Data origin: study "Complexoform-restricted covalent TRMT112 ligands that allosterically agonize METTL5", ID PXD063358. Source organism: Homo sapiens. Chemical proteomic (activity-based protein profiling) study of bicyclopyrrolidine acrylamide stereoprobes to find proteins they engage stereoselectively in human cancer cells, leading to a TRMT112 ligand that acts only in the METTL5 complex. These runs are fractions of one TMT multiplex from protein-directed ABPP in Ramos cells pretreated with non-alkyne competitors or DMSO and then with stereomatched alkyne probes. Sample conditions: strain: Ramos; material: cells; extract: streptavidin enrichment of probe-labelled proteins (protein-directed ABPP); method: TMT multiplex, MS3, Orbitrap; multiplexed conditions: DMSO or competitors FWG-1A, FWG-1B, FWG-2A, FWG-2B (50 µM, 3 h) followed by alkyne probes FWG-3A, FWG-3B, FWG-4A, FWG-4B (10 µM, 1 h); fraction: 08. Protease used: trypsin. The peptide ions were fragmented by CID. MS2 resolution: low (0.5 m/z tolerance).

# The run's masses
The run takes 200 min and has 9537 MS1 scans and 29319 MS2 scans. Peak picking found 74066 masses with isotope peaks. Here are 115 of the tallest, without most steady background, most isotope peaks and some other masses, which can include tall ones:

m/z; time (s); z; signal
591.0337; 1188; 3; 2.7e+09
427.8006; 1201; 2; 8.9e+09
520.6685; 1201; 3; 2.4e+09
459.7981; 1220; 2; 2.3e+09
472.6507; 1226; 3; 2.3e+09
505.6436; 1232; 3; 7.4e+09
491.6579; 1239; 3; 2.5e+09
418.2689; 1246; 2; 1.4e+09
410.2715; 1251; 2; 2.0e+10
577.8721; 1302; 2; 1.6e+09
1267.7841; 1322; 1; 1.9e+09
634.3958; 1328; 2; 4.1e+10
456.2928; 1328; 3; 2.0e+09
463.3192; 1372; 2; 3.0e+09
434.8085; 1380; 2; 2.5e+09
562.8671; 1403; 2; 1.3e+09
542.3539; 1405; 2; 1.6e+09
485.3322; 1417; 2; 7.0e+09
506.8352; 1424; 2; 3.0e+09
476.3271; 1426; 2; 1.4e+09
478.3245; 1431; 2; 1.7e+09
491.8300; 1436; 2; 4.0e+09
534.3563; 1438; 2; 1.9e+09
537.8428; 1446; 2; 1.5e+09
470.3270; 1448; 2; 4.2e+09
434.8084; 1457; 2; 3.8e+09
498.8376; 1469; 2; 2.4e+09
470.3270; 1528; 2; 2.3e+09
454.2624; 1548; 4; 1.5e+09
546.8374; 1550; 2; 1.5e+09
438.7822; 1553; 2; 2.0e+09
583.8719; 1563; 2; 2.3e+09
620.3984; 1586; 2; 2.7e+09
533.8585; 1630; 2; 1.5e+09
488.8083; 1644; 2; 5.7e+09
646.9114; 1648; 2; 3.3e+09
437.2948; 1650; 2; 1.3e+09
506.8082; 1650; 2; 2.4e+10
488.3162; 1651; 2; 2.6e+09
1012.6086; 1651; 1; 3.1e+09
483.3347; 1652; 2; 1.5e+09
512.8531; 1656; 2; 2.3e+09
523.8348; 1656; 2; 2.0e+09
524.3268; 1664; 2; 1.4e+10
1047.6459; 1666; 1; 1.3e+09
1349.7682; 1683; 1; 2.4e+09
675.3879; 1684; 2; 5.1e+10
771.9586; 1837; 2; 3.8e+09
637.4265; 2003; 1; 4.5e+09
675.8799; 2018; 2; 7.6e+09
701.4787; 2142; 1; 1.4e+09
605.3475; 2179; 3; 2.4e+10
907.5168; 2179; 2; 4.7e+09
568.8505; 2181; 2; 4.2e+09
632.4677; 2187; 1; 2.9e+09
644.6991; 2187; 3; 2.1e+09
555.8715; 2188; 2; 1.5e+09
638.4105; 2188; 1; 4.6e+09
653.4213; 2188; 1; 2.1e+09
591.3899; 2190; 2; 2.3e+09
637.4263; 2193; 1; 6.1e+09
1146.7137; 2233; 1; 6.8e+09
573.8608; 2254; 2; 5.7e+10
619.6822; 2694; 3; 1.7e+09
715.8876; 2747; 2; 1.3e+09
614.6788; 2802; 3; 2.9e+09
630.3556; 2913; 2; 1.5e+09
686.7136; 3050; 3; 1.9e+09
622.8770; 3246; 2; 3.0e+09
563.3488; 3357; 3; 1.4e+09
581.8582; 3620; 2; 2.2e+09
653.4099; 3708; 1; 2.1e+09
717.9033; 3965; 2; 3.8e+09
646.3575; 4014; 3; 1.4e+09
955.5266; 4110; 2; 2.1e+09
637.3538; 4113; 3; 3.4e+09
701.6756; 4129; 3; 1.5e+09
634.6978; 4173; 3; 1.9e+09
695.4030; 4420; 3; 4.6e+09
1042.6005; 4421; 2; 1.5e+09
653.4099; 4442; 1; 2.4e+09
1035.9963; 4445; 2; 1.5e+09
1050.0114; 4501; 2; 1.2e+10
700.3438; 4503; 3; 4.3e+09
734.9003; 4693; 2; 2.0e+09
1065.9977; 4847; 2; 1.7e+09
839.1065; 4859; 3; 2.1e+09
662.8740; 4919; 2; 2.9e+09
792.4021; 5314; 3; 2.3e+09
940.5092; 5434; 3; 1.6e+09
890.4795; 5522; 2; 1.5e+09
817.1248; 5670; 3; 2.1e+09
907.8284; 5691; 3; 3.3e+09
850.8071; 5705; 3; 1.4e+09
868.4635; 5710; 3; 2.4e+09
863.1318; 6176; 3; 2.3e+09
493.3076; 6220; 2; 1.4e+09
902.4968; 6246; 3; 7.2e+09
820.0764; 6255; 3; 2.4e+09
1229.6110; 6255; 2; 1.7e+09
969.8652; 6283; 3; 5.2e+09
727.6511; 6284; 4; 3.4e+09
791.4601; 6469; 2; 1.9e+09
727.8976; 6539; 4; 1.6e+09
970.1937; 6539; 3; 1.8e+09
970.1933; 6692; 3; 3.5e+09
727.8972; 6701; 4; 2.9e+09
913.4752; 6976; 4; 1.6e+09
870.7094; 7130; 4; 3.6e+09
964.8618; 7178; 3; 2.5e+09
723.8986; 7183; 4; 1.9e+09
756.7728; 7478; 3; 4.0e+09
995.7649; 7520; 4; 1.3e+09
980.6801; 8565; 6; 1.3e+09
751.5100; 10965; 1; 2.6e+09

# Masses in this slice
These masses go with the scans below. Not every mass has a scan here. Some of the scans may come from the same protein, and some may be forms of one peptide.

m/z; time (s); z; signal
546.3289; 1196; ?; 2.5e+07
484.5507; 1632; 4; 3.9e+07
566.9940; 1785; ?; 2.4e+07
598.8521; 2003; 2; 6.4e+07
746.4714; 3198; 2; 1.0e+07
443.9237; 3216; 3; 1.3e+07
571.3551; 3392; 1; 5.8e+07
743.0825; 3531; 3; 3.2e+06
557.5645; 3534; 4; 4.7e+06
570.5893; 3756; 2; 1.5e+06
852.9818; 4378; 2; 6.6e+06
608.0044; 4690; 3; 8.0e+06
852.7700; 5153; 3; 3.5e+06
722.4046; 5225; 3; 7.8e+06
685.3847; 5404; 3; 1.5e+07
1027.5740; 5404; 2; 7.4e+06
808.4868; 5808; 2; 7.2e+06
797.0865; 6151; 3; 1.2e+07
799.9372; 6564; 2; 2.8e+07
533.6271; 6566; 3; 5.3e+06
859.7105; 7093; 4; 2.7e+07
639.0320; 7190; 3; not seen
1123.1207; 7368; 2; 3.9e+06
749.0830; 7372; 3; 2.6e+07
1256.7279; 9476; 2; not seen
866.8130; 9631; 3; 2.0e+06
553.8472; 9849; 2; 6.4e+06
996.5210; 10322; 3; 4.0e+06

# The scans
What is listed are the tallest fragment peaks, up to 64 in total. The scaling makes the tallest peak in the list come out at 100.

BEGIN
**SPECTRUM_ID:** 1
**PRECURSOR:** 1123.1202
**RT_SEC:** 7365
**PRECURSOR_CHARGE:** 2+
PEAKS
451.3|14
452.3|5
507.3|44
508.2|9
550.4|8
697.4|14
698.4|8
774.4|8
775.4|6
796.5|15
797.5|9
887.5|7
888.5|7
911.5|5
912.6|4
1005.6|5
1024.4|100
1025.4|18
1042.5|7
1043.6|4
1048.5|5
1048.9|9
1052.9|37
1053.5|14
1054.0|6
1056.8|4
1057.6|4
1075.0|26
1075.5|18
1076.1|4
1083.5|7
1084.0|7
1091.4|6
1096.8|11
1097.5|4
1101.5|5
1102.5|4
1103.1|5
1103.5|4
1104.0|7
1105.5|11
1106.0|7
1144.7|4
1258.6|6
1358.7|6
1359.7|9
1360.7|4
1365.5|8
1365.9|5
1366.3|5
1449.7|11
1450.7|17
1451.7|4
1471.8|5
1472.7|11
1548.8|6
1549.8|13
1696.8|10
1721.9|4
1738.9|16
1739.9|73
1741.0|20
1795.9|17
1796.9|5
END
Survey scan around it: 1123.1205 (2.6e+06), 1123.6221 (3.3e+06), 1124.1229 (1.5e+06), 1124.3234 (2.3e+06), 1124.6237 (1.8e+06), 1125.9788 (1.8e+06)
Peak assignments:
ion	m/z
y1 +K(tmtpro)	451.3
y2 +V	550.4
y3 +F	697.4
y4 +V	796.5
y5 +D	911.5
y6 +M	1042.5
y9 +TNT	1358.7
y10 +L	1471.8
y13 +PGL	1738.9
b2 +(tmtpro)-SD	507.3
b5 +PGL	774.4
b6 +L	887.5
b11	1449.7
b12 +V	1548.8
y13-17	1721.9
y1 13C	452.3
b2 13C	508.2
y3 13C	698.4
y4 13C	797.5
y6 13C	1043.6
Rank 1: (tmtpro)-SDPGLLTNTMDVFVK(tmtpro) (confident)

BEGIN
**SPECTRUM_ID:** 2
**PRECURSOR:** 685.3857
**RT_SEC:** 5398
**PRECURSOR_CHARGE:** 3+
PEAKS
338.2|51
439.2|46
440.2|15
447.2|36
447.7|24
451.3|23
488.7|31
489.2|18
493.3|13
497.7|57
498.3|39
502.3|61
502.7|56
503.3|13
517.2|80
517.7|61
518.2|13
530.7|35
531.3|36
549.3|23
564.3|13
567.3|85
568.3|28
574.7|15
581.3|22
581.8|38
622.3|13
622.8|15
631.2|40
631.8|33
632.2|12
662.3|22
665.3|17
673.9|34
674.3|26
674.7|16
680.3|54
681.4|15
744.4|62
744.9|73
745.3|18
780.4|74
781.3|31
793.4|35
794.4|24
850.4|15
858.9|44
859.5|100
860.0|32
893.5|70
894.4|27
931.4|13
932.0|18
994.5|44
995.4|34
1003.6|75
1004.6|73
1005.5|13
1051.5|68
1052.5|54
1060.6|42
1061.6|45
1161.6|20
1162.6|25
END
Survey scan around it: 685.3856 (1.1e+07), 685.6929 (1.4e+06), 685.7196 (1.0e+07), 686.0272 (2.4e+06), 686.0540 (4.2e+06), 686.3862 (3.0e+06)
Peak assignments:
ion	m/z
y2 +YR	338.2
y3 +T	439.2
y4 +Q	567.3
y5 +L	680.3
y6 +I	793.4
y8 +PI	1003.6
y8^2	502.3
y9 +G	1060.6
y9^2	531.3
y10 +T	1161.6
y10^2	581.3
b2 +(tmtpro)-ST	493.3
b3 +A	564.3
b4 +T	665.3
b5 +D	780.4
b6 +I	893.5
b7 +T	994.5
b8 +G	1051.5
b9^2 +P	574.7
b10^2 +I	631.2
b12^2 +IL	744.9
b14^2 +QT	859.5
y4-18	549.3
y5-18	662.3
b10-18^2	622.3
y3 13C	440.2
y4 13C	568.3
y5 13C	681.4
b5 13C	781.3
b6 13C	894.4
b7 13C	995.4
b8 13C	1052.5
Rank 1: (tmtpro)-STATDITGPIILQTYR (confident)

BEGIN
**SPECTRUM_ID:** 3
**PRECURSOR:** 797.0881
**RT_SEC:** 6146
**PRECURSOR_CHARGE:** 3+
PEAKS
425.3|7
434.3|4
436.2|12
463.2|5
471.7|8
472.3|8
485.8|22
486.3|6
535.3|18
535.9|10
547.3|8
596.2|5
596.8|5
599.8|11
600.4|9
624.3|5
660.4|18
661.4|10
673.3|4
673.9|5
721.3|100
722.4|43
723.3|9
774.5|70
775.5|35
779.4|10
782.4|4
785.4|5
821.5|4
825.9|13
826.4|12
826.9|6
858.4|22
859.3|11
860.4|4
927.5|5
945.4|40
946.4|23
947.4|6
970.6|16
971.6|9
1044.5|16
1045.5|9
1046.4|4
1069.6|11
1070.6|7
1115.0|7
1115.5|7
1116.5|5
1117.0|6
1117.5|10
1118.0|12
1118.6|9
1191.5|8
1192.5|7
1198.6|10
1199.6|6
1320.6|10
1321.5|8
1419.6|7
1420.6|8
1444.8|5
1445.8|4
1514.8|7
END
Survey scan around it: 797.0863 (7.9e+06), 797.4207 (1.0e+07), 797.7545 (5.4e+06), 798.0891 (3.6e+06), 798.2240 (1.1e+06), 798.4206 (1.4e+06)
Peak assignments:
ion	m/z
y3 +TC(cam)R	436.2
y5 +ST	624.3
y6 +P	721.3
y7 +H	858.4
y8 +S	945.4
y9 +V	1044.5
y10 +F	1191.5
y10^2	596.8
y11 +E	1320.6
y12 +V	1419.6
b1 +(tmtpro)-E	434.3
b2 +L	547.3
b3 +L	660.4
b4 +N	774.5
b6 +PV	970.6
b6^2	485.8
b7 +V	1069.6
b7^2	535.3
b8 +E	1198.6
b8^2	599.8
b9^2 +F	673.3
b10 +V	1444.8
b12-18^2	825.9
b3 13C	661.4
y6 13C	722.4
b4 13C	775.5
y7 13C	859.3
y8 13C	946.4
b6 13C	971.6
y9 13C	1045.5
b7 13C	1070.6
y10 13C	1192.5
b8 13C	1199.6
y11 13C	1321.5
b10 13C	1445.8
Rank 1: (tmtpro)-ELLNPVVEFVSHPSTTC(cam)R (confident)

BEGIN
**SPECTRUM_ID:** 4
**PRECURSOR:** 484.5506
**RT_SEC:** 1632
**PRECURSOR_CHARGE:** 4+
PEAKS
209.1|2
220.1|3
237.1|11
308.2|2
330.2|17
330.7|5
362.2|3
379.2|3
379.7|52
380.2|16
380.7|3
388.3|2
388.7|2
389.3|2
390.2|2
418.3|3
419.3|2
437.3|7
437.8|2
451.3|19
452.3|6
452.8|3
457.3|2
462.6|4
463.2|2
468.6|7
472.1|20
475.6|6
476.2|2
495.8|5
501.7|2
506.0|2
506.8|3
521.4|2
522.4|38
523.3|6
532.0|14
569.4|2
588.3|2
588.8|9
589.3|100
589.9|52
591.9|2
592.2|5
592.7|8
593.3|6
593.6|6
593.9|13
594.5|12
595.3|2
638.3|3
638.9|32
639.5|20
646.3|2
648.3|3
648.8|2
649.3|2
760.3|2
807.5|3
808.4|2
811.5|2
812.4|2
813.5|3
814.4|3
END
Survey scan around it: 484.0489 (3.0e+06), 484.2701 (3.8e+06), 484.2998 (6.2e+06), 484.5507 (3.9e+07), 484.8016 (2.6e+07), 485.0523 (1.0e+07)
Peak assignments:
ion	m/z
y1 +K(tmtpro)	451.3
y2 +A	522.4
y4^2 +VH	379.7
y5^2 +D	437.3
b1 +(tmtpro)-L	418.3
b4^2 +PK(tmtpro)D	532.0
b5^2 +D	589.3
b6^2 +V	638.9
b7^3 +H	472.1
y3^2 or y6^3	330.2
y1 13C	452.3
y2 13C	523.3
Rank 1: (tmtpro)-LPK(tmtpro)DDVHAK(tmtpro) (confident)

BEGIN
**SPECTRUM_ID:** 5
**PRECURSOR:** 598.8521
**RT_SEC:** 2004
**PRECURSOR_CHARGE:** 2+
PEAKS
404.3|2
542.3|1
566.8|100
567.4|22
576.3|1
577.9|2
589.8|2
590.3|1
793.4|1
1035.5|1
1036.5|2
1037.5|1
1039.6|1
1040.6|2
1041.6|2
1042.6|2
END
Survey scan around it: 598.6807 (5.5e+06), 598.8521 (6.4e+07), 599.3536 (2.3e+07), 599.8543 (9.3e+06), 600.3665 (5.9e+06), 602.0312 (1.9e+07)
Peak assignments:
ion	m/z
precursor-18^2	589.8
Rank 1: (tmtpro)-VTVM(ox)ASLR (possible)

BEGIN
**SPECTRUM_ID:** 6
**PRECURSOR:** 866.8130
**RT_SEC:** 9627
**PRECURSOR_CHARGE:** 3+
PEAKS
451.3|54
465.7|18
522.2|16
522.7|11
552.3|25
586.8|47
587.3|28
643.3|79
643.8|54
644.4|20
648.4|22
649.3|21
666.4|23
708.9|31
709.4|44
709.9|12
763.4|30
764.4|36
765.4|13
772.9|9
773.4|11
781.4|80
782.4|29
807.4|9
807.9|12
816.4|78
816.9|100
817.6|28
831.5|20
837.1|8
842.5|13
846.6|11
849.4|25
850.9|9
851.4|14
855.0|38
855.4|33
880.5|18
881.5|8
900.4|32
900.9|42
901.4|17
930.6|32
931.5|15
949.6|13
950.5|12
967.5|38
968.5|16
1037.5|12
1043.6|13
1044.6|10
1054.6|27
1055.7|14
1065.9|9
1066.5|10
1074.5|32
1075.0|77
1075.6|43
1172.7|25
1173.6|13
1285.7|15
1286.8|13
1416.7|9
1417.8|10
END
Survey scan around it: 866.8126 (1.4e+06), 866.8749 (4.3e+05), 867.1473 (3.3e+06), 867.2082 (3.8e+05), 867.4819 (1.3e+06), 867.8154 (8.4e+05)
Peak assignments:
ion	m/z
y1 +K(tmtpro)	451.3
y2 +T	552.3
y3 +N	666.4
y4 +D	781.4
y5 +V	880.5
y6 +S	967.5
y7 +S	1054.6
b5	831.5
b6 +V	930.6
b7 +L	1043.6
b8 +E	1172.7
b9 +L	1285.7
b9^2	643.3
b10 +M	1416.7
b10^2	709.4
b11^2 +Q	772.9
b12^2 +S	816.9
b17^2	1075.0
y4-18	763.4
y7-17	1037.5
b12-18^2	807.4
b14-18^2	900.4
y3-18 or y9-18^2	648.4
y4 13C	782.4
y5 13C	881.5
b6 13C	931.5
y6 13C	968.5
b7 13C	1044.6
y7 13C	1055.7
b8 13C	1173.6
b9 13C	1286.8
b10 13C	1417.8
Rank 1: (tmtpro)-NLDLAVLELMQSSVDNTK(tmtpro) (confident)

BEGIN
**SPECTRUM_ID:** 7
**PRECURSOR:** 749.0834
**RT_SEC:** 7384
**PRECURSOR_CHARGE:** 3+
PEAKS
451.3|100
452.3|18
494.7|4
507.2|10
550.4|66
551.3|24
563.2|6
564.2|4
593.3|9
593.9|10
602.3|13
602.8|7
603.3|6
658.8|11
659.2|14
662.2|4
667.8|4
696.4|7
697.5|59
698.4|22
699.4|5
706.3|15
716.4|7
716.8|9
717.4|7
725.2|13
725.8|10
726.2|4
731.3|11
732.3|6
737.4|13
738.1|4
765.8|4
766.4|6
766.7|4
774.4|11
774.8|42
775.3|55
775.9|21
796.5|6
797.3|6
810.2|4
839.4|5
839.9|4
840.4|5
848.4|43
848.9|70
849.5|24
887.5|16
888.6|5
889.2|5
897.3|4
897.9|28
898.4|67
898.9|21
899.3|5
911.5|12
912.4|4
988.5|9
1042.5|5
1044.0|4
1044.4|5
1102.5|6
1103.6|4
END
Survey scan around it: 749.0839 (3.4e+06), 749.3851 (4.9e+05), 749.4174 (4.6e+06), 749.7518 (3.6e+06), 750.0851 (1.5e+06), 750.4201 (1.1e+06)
The same neutral mass as scan 1, at another charge and at about the same time. The peaks in common include scan 1's b5, b6, y1, y2, y3, y4, y5 and y6.
Peak assignments:
ion	m/z
y1 +K(tmtpro)	451.3
y2 +V	550.4
y3 +F	697.5
y4 +V	796.5
y5 +D	911.5
y6 +M	1042.5
b2 +(tmtpro)-SD	507.2
b5 +PGL	774.4
b6 +L	887.5
b7 +T	988.5
b8 +N	1102.5
b9^2 +T	602.3
b11^2 +MD	725.2
b12^2 +V	775.3
b13^2 +F	848.9
b14^2 +V	898.4
b9-18^2	593.3
y1 13C	452.3
y2 13C	551.3
y3 13C	698.4
b6 13C	888.6
y5 13C	912.4
b8 13C	1103.6
Rank 1: (tmtpro)-SDPGLLTNTMDVFVK(tmtpro) (confident)

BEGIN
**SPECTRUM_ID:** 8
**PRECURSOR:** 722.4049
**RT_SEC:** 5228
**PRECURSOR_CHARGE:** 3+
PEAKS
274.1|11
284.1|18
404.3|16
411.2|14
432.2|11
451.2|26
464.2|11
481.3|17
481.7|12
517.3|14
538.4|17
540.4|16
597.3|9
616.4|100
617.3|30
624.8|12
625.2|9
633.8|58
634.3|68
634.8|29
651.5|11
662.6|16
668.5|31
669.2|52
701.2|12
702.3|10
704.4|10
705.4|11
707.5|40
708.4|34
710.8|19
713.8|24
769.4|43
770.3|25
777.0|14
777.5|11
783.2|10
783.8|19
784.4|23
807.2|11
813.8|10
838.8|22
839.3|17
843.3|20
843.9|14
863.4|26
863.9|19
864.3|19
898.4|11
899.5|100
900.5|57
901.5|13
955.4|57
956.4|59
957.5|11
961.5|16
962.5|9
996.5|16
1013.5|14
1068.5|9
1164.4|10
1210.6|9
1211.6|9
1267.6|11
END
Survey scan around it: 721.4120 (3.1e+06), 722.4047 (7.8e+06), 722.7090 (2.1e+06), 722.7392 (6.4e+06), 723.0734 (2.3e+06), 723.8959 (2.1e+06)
Peak assignments:
ion	m/z
y2 +VR	274.1
y3 +H	411.2
y5 +QE	668.5
y6 +T	769.4
y7 +W	955.4
y8 +L	1068.5
y10^2 +PT	634.3
b1 +(tmtpro)-V	404.3
b2 +I	517.3
b3 +V	616.4
b5 +PA	784.4
b6 +D	899.5
b7 +P	996.5
b9 +TL	1210.6
y4 or b8-18^2	540.4
b3 13C	617.3
y6 13C	770.3
b6 13C	900.5
Rank 1: (tmtpro)-VIVPADPTLWTQEHVR (confident)

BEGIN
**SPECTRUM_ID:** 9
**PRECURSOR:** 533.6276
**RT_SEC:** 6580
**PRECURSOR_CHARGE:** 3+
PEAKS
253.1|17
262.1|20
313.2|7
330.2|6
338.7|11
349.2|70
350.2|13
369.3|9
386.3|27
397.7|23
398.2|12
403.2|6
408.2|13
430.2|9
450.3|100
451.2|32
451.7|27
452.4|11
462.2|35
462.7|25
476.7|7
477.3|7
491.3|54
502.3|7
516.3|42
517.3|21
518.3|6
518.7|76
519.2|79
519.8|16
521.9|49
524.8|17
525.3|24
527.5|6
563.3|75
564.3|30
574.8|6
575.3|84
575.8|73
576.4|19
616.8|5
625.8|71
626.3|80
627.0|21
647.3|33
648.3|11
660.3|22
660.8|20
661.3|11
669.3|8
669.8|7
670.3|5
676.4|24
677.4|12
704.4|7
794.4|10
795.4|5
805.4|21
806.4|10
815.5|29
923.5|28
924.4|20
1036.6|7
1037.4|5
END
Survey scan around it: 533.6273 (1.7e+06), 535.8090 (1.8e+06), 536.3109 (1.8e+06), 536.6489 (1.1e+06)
Peak assignments:
ion	m/z
y2 +SR	262.1
y3 +S	349.2
y4 +T	450.3
y5 +I	563.3
y6 +I	676.4
y6^2	338.7
y7 +E	805.4
y7^2	403.2
y8^2 +F	476.7
b3 +(tmtpro)-DNL	647.3
b4 +F	794.4
b5 +E	923.5
b5^2	462.2
b6 +I	1036.6
b6^2	519.2
b7^2 +I	575.3
b8^2 +T	626.3
b9^2 +S	669.3
b2-18	516.3
b8-18^2	616.8
b9-18^2	660.3
y3 13C	350.2
y4 13C	451.2
y5 13C	564.3
b3 13C	648.3
y6 13C	677.4
b4 13C	795.4
y7 13C	806.4
b5 13C	924.4
b6 13C	1037.4
Rank 1: (tmtpro)-DNLFEIITSSR (confident)

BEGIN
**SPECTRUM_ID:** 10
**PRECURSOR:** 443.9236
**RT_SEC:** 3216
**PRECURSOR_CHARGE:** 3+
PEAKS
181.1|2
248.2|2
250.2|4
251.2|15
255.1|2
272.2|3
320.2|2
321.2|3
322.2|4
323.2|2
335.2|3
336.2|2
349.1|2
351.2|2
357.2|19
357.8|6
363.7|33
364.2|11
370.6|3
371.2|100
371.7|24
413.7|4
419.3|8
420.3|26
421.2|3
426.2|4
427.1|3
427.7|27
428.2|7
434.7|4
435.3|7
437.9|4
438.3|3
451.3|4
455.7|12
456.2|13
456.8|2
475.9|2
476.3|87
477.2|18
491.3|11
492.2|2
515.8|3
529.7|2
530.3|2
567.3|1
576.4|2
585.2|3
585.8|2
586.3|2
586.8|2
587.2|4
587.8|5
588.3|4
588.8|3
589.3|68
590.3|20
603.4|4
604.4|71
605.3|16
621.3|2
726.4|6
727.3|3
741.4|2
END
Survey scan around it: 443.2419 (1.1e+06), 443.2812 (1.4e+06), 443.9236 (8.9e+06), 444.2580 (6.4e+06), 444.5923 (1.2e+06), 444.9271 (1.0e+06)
Peak assignments:
ion	m/z
y2 +PR	272.2
y3 +F	419.3
y4 +G	476.3
y5 +L	589.3
y6 +H	726.4
y6^2	363.7
y8^2 +AL	455.7
b2 +(tmtpro)-DA	491.3
b3 +L	604.4
b4 +H	741.4
b4^2	371.2
b5^2 +L	427.7
a3	576.4
b1 or y7^2	420.3
y4 13C	477.2
b2 13C	492.2
y5 13C	590.3
b3 13C	605.3
y6 13C	727.3
Rank 1: (tmtpro)-DALHLGFPR (confident)

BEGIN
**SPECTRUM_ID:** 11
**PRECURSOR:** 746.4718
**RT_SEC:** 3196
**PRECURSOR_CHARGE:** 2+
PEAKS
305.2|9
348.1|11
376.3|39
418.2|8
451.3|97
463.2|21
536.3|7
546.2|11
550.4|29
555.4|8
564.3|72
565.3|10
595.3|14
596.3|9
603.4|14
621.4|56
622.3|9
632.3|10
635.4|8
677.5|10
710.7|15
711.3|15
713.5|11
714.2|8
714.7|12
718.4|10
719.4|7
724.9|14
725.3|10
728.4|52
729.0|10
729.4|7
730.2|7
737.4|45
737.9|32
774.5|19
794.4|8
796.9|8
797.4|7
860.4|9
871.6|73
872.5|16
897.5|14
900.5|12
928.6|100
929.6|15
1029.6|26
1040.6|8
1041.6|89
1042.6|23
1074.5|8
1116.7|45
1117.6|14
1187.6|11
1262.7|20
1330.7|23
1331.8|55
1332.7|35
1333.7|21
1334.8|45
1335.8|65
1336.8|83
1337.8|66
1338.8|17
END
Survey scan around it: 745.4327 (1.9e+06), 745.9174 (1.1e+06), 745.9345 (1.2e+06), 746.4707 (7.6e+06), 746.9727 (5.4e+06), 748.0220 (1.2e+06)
Peak assignments:
ion	m/z
y1 +K(tmtpro)	451.3
y3 +LI	677.5
y4 +P	774.5
y5 +P	871.6
y6 +G	928.6
y7 +T	1029.6
y8 +S	1116.7
b1 +(tmtpro)-A	376.3
b2 +S	463.2
b4 +TG	621.4
b5 +P	718.4
b8 +PLI	1041.6
b3-18	546.2
b4-18	603.4
b6-18	797.4
a1	348.1
a3	536.3
a7	900.5
b3 or y2	564.3
precursor-18^2	737.4
b4 13C	622.3
y5 13C	872.5
y6 13C	929.6
b8 13C	1042.6
y8 13C	1117.6
Rank 1: (tmtpro)-ASTGPPLIK(tmtpro) (confident)

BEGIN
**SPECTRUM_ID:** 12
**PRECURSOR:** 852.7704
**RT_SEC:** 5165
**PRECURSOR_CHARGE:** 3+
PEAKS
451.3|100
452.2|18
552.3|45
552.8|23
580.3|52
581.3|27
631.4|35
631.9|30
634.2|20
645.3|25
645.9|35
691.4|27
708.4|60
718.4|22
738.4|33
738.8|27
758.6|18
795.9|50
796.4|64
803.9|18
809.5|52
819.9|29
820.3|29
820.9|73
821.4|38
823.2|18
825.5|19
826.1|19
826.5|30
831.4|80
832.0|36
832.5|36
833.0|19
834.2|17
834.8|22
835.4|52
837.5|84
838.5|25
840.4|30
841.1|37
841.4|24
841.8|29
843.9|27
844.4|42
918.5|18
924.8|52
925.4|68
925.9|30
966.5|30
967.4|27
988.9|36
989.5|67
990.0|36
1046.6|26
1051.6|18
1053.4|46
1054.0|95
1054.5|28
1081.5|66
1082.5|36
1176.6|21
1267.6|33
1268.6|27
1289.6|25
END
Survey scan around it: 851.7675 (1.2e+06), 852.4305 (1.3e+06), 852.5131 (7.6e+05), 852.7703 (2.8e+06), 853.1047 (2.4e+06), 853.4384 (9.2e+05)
Peak assignments:
ion	m/z
y1 +K(tmtpro)	451.3
y2 +E	580.3
y3 +Q	708.4
y4 +E	837.5
y5 +E	966.5
y6 +D	1081.5
y7 +W	1267.6
y7^2	634.2
y10^2 +QGW	819.9
b3 +(tmtpro)-HYL	718.4
b4 +L	831.4
b5 +S	918.5
b6 +Q	1046.6
b7^2 +G	552.3
b8 +W	1289.6
b8^2	645.3
b9^2 +W	738.4
b10^2 +D	795.9
b12^2 +EE	925.4
b13^2 +Q	989.5
b14^2 +E	1054.0
y3-17	691.4
y1 13C	452.2
y2 13C	581.3
y4 13C	838.5
y6 13C	1082.5
y7 13C	1268.6
Rank 1: (tmtpro)-HYLLSQGWWDEEQEK(tmtpro) (confident)

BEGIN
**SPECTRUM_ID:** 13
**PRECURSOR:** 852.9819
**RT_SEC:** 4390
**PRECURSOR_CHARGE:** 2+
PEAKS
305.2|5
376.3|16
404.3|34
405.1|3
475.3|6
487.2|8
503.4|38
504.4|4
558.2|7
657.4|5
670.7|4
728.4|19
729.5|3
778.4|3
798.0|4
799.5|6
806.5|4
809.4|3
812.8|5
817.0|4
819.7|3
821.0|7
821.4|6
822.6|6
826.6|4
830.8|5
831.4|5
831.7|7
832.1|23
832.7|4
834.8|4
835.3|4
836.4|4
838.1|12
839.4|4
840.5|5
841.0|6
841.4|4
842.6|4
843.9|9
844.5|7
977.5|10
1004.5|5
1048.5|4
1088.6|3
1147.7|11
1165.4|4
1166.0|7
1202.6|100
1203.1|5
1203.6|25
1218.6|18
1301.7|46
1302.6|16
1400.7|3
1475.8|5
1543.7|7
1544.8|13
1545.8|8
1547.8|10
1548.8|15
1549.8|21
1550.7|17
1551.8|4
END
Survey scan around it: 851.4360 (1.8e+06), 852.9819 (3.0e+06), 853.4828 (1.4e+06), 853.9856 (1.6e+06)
Peak assignments:
ion	m/z
y4	487.2
y5 +A	558.2
y6 +V	657.4
y7 +A	728.4
y9 +FE	1004.5
y11 +PT	1202.6
y12 +V	1301.7
b1 +(tmtpro)-V	404.3
b2 +V	503.4
b6	977.5
b7 +A	1048.5
b8 +V	1147.7
b9 +A	1218.6
y8-18	839.4
y10-17	1088.6
a1	376.3
a2	475.3
precursor-18^2	843.9
b1 13C	405.1
b2 13C	504.4
y7 13C	729.5
y12 13C	1302.6
Rank 1: (tmtpro)-VVPTFEAVAPQSR (confident)

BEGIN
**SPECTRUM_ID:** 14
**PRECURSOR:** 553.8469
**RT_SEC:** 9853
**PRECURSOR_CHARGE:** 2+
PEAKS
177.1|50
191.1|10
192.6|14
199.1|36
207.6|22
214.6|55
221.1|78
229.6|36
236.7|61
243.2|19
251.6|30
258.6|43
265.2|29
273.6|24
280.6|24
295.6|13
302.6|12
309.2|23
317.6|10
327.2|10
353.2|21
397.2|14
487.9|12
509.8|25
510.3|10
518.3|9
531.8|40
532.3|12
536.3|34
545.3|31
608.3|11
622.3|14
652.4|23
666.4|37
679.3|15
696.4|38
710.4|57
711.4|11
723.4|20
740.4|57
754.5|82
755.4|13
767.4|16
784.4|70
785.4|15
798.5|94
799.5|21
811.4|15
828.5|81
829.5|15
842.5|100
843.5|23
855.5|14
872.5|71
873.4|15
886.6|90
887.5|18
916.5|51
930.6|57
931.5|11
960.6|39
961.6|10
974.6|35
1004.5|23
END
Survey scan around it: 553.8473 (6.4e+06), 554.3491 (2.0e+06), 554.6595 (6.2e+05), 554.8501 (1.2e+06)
Peak assignments: nothing assigned
Rank 1: none found

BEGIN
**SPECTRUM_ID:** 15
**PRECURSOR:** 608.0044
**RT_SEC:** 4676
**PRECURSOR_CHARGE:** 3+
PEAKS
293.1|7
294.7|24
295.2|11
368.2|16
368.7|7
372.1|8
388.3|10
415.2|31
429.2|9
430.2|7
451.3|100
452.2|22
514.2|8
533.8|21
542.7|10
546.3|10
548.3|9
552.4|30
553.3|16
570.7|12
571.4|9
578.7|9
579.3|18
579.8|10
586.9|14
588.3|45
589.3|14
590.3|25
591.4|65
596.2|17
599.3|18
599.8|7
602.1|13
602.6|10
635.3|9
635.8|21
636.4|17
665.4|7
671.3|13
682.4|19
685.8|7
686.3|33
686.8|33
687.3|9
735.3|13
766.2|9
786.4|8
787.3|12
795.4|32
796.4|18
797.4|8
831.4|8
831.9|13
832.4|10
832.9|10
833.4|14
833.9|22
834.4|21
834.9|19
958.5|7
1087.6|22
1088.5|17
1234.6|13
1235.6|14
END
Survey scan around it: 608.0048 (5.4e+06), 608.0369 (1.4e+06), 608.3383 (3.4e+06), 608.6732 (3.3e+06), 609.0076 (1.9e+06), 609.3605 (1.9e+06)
Peak assignments:
ion	m/z
y1 +K(tmtpro)	451.3
y2 +H	588.3
y2^2	294.7
y3 +F	735.3
y3^2	368.2
y5^2 +YE	514.2
y6^2 +I	570.7
y7^2 +E	635.8
y8^2 +T	685.8
b3 +(tmtpro)-FTE	682.4
b4 +I	795.4
b5 +Y	958.5
b6 +E	1087.6
b7 +F	1234.6
b8^2 +H	686.8
b3-17	665.4
precursor-18^3	602.1
y2 13C	589.3
b4 13C	796.4
b6 13C	1088.5
Rank 1: (tmtpro)-FTEIYEFHK(tmtpro) (confident)

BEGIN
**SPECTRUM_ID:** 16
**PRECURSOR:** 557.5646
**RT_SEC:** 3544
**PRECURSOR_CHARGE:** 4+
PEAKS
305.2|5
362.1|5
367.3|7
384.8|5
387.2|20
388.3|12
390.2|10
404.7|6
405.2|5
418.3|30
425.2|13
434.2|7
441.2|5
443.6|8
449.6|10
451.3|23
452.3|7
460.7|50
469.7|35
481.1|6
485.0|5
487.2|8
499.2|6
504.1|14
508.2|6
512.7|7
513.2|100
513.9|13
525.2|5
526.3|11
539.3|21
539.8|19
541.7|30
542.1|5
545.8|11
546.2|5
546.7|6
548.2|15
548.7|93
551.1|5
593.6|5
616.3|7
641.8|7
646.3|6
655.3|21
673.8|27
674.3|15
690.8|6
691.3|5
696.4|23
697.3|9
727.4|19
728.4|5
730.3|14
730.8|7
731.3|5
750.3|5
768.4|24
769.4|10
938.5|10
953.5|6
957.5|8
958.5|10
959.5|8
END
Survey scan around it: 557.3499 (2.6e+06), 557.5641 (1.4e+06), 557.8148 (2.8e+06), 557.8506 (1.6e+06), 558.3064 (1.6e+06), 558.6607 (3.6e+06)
Peak assignments:
ion	m/z
y3 +HLR	425.2
y4 +T	526.3
y5 +E	655.3
y6 +L	768.4
y6^2	384.8
y7^2 +I	441.2
b2 +(tmtpro)-M(ox)S	539.3
b5^2 +PYK(tmtpro)	616.3
b6^2 +D	673.8
b7^2 +I	730.3
y4-18	508.2
y6-18	750.3
y6 13C	769.4
Rank 1: (tmtpro)-M(ox)SPYK(tmtpro)DILETHLR (probable)

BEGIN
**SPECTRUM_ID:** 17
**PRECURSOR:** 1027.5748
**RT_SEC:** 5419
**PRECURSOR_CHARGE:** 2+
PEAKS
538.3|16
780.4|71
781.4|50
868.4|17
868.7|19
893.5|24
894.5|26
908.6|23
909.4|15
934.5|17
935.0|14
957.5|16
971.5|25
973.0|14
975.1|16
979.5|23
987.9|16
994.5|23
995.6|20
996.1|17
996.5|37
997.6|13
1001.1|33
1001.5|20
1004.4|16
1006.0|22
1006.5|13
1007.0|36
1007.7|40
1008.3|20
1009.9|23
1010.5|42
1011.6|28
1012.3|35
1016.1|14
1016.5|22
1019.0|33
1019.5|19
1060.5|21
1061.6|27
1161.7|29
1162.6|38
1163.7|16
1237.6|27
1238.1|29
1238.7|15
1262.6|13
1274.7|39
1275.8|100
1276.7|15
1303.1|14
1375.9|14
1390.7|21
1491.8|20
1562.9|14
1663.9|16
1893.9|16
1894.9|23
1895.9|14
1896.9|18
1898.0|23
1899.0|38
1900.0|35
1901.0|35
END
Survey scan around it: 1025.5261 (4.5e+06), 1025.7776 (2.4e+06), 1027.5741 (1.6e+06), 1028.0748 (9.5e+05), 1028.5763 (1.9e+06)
Same neutral mass as scan 2, at another charge and at about the same time. Shared peaks include that scan's b5, b6, b7, y9 and y10.
Peak assignments:
ion	m/z
y9	1060.5
y10 +T	1161.7
y11 +I	1274.7
b5	780.4
b6 +I	893.5
b7 +T	994.5
precursor-18^2	1019.0
Rank 1: (tmtpro)-STATDITGPIILQTYR (possible)

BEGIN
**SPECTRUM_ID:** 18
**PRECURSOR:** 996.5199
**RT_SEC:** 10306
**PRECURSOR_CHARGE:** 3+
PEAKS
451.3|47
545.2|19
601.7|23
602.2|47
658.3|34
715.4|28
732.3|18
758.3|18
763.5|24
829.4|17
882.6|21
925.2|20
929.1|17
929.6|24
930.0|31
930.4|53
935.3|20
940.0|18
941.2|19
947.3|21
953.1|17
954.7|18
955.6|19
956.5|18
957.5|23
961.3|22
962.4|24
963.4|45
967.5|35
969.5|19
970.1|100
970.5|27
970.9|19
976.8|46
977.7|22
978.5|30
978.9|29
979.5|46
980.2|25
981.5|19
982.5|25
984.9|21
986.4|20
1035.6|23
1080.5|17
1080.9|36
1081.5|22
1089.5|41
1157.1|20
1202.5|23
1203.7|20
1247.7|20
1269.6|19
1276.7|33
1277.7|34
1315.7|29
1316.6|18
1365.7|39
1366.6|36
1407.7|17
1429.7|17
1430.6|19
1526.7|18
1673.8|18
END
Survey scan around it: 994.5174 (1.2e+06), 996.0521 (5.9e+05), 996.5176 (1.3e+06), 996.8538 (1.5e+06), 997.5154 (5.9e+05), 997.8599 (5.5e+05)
Peak assignments:
ion	m/z
y5	602.2
y6 +L	715.4
y11	1365.7
y12^2 +C(cam)	763.5
y21^2	1277.7
b7	1089.5
b8 +I	1202.5
b9 +I	1315.7
b9^2	658.3
b15^2	1080.9
b21^2	1407.7
b6-17	957.5
b8 13C	1203.7
b9 13C	1316.6
y11 13C	1366.6
Rank 1: (tmtpro)-ELIQDADIIFC(cam)PYNYLLDAQIR (probable)

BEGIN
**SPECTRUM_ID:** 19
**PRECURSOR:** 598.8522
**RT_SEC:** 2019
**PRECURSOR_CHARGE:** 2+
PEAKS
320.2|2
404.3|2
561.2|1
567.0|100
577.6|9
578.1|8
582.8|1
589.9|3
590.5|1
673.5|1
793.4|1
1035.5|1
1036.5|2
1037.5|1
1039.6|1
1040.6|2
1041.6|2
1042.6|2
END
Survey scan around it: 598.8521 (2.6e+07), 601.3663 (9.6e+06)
Peak assignments:
ion	m/z
precursor-18^2	589.9
Rank 1: (tmtpro)-VTVM(ox)ASLR (possible)

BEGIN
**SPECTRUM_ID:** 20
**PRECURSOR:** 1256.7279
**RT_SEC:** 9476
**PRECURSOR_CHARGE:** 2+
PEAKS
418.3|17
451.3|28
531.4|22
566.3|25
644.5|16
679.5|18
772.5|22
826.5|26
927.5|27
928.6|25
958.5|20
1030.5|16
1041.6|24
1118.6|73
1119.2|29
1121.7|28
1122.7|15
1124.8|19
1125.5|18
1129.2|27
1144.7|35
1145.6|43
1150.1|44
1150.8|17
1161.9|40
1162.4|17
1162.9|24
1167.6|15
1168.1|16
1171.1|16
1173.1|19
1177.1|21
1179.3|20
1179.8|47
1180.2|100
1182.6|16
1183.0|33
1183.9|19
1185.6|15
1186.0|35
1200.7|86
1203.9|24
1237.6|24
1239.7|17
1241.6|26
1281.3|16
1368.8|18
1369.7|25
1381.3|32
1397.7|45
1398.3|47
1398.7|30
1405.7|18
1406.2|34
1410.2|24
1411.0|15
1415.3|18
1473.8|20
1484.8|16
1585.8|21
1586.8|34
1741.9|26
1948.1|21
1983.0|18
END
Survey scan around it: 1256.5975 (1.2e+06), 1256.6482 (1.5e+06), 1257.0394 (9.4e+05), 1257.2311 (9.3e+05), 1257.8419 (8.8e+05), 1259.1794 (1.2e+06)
Peak assignments:
ion	m/z
y1 +K(tmtpro)	451.3
y2 +D	566.3
y3 +I	679.5
y4 +F	826.5
y5 +T	927.5
y9	1368.8
b1 +(tmtpro)-L	418.3
b2 +L	531.4
b3 +L	644.5
b4 +Q	772.5
b6 +GE	958.5
b8 +AD	1144.7
b12	1585.8
Rank 1: (tmtpro)-LLLQGEADQSLLTFIDK(tmtpro) (probable)

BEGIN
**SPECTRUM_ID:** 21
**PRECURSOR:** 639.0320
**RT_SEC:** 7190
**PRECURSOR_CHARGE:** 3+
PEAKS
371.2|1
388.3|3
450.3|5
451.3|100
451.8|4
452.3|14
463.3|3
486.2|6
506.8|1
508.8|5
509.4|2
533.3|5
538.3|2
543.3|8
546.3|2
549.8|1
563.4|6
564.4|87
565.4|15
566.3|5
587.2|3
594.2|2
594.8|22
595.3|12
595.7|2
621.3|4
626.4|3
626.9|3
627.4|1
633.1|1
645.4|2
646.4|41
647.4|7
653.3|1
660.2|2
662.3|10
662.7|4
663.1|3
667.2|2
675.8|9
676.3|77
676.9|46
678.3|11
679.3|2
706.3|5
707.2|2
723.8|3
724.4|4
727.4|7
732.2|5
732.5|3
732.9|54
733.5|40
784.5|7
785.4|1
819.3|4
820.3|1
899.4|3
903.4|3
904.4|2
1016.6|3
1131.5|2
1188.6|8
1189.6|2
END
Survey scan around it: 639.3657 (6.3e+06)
Peak assignments:
ion	m/z
y1 +K(tmtpro)	451.3
y2 +L	564.4
y3 +Y	727.4
y4 +G	784.5
y5 +D	899.4
y5^2	450.3
b2 +(tmtpro)-DI	533.3
b3 +L	646.4
b5 +PC(cam)	903.4
b6 +L	1016.6
b6^2	508.8
b7 +D	1131.5
b8 +G	1188.6
b8^2	594.8
b9^2 +Y	676.3
b10^2 +L	732.9
y8-18^2	626.4
b10-18^2	723.8
y2 13C	565.4
b3 13C	647.4
y4 13C	785.4
b5 13C	904.4
b8 13C	1189.6
Rank 1: (tmtpro)-DILPC(cam)LDGYLK(tmtpro) (confident)

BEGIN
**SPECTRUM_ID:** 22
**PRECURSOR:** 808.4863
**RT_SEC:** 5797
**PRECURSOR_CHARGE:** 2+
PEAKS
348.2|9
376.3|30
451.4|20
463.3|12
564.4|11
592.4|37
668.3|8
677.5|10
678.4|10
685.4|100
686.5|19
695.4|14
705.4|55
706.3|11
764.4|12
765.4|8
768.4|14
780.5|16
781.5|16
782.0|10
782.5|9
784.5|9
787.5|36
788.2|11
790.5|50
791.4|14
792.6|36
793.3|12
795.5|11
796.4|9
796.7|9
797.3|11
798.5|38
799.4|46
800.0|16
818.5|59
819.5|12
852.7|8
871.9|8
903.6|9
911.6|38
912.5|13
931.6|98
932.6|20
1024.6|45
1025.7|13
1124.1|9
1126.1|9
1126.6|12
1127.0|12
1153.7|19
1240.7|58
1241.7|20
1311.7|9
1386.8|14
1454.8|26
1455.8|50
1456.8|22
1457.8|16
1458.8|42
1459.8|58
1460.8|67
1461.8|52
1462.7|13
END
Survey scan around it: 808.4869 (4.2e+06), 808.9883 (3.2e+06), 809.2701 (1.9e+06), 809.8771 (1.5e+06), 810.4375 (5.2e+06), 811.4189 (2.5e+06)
Peak assignments:
ion	m/z
y7	685.4
y8 +L	798.5
y9 +L	911.6
y10 +L	1024.6
y11 +E	1153.7
y12 +S	1240.7
b1 +(tmtpro)-A	376.3
b2 +S	463.3
b3 +E	592.4
b4 +L	705.4
b5 +L	818.5
b6 +L	931.6
y8-18	780.5
a1	348.2
a3	564.4
a4	677.5
a5	790.5
a6	903.6
precursor-18^2	799.4
y7 13C	686.5
b4 13C	706.3
b5 13C	819.5
y9 13C	912.5
b6 13C	932.6
y10 13C	1025.7
Rank 1: (tmtpro)-ASELLLPAAASLR (confident)

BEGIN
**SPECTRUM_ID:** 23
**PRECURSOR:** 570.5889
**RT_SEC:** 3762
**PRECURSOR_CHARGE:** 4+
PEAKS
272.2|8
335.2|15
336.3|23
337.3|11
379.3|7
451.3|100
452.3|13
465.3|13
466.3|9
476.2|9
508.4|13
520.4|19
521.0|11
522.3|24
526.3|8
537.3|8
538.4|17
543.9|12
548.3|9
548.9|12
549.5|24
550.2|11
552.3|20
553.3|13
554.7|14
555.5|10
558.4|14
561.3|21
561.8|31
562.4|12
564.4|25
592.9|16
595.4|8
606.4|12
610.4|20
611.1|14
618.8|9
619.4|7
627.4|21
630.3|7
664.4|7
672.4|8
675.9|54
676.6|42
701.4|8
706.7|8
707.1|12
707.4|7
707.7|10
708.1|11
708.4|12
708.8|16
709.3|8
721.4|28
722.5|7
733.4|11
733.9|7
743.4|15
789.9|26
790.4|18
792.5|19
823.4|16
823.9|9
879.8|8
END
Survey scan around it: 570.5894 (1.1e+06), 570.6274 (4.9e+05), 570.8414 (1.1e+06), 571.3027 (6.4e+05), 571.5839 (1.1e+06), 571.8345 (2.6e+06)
Peak assignments:
ion	m/z
y1 +K(tmtpro)	451.3
y2 +I	564.4
y3 +H	701.4
y9^2	627.4
y10^2 +P	675.9
y15^3	630.3
b3 +(tmtpro)-SIT	606.4
b4 +D	721.4
b5 +A	792.5
b12^2	733.4
b13^2 +L	789.9
y1 13C	452.3
b4 13C	722.5
Rank 1: (tmtpro)-SITDAHPPGTAILHIK(tmtpro) (confident)

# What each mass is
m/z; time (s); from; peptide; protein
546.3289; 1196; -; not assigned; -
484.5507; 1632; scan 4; (tmtpro)-LPK(tmtpro)DDVHAK(tmtpro); PRKDC
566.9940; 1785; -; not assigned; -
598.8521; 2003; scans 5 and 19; (tmtpro)-VTVM(ox)ASLR (uncertain); PRKDC, if the peptide is right
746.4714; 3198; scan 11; (tmtpro)-ASTGPPLIK(tmtpro); PLEKHA2
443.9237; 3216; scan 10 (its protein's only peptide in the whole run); (tmtpro)-DALHLGFPR; ZFP36L2 (rests on one peptide)
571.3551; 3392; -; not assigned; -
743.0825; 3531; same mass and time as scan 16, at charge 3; (tmtpro)-M(ox)SPYK(tmtpro)DILETHLR; PRKDC
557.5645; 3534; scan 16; (tmtpro)-M(ox)SPYK(tmtpro)DILETHLR; PRKDC
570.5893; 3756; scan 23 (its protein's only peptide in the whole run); (tmtpro)-SITDAHPPGTAILHIK(tmtpro); VPS8 (rests on one peptide)
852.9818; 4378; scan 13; (tmtpro)-VVPTFEAVAPQSR; HAUS5
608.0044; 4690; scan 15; (tmtpro)-FTEIYEFHK(tmtpro); NCF1B (or a close relative)
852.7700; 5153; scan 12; (tmtpro)-HYLLSQGWWDEEQEK(tmtpro); BCKDHA
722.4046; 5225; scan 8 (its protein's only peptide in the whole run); (tmtpro)-VIVPADPTLWTQEHVR; FLI1 (rests on one peptide)
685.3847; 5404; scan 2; (tmtpro)-STATDITGPIILQTYR; NCF1B (or a close relative)
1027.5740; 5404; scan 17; (tmtpro)-STATDITGPIILQTYR (uncertain); NCF1B (or a close relative), if the peptide is right
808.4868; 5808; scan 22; (tmtpro)-ASELLLPAAASLR; HAUS5
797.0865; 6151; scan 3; (tmtpro)-ELLNPVVEFVSHPSTTC(cam)R; PRKDC
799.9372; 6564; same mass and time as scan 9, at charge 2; (tmtpro)-DNLFEIITSSR; PLEKHA2
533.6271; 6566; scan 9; (tmtpro)-DNLFEIITSSR; PLEKHA2
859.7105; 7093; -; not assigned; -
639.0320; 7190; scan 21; (tmtpro)-DILPC(cam)LDGYLK(tmtpro); PRKDC
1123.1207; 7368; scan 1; (tmtpro)-SDPGLLTNTMDVFVK(tmtpro); PRKDC
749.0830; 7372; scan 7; (tmtpro)-SDPGLLTNTMDVFVK(tmtpro); PRKDC
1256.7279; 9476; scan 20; (tmtpro)-LLLQGEADQSLLTFIDK(tmtpro); PRKDC
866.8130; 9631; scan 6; (tmtpro)-NLDLAVLELMQSSVDNTK(tmtpro); PRKDC
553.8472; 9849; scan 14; not assigned; -
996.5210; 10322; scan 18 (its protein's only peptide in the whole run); (tmtpro)-ELIQDADIIFC(cam)PYNYLLDAQIR; BRIP1 (rests on one peptide)

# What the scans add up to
- Scans 1, 3, 4, 6, 7, 16, 20 and 21: 7 peptides of DNA-dependent protein kinase catalytic subunit (PRKDC, P78527). These scans cover residues 791-801, 1408-1420, 1574-1591, 1884-1892, 2453-2470, 3051-3067 and 3993-4007 of its 4128 residues. Scans 5 and 19 may belong here too.
- Scans 2 and 15: 2 peptides of Putative neutrophil cytosol factor 1B (NCF1B, A6NI72). These scans cover residues 45-53 and 148-163 of its 391 residues. Each could also come from a close relative. Scan 17 may belong here too.
- Scans 9 and 11: 2 peptides of Pleckstrin homology domain-containing family A member 2 (PLEKHA2, Q9HB19). These scans cover residues 193-201 and 264-274 of its 425 residues.
- Scans 13 and 22: 2 peptides of HAUS augmin-like complex subunit 5 (HAUS5, O94927). These scans cover residues 429-441 and 507-519 of its 633 residues.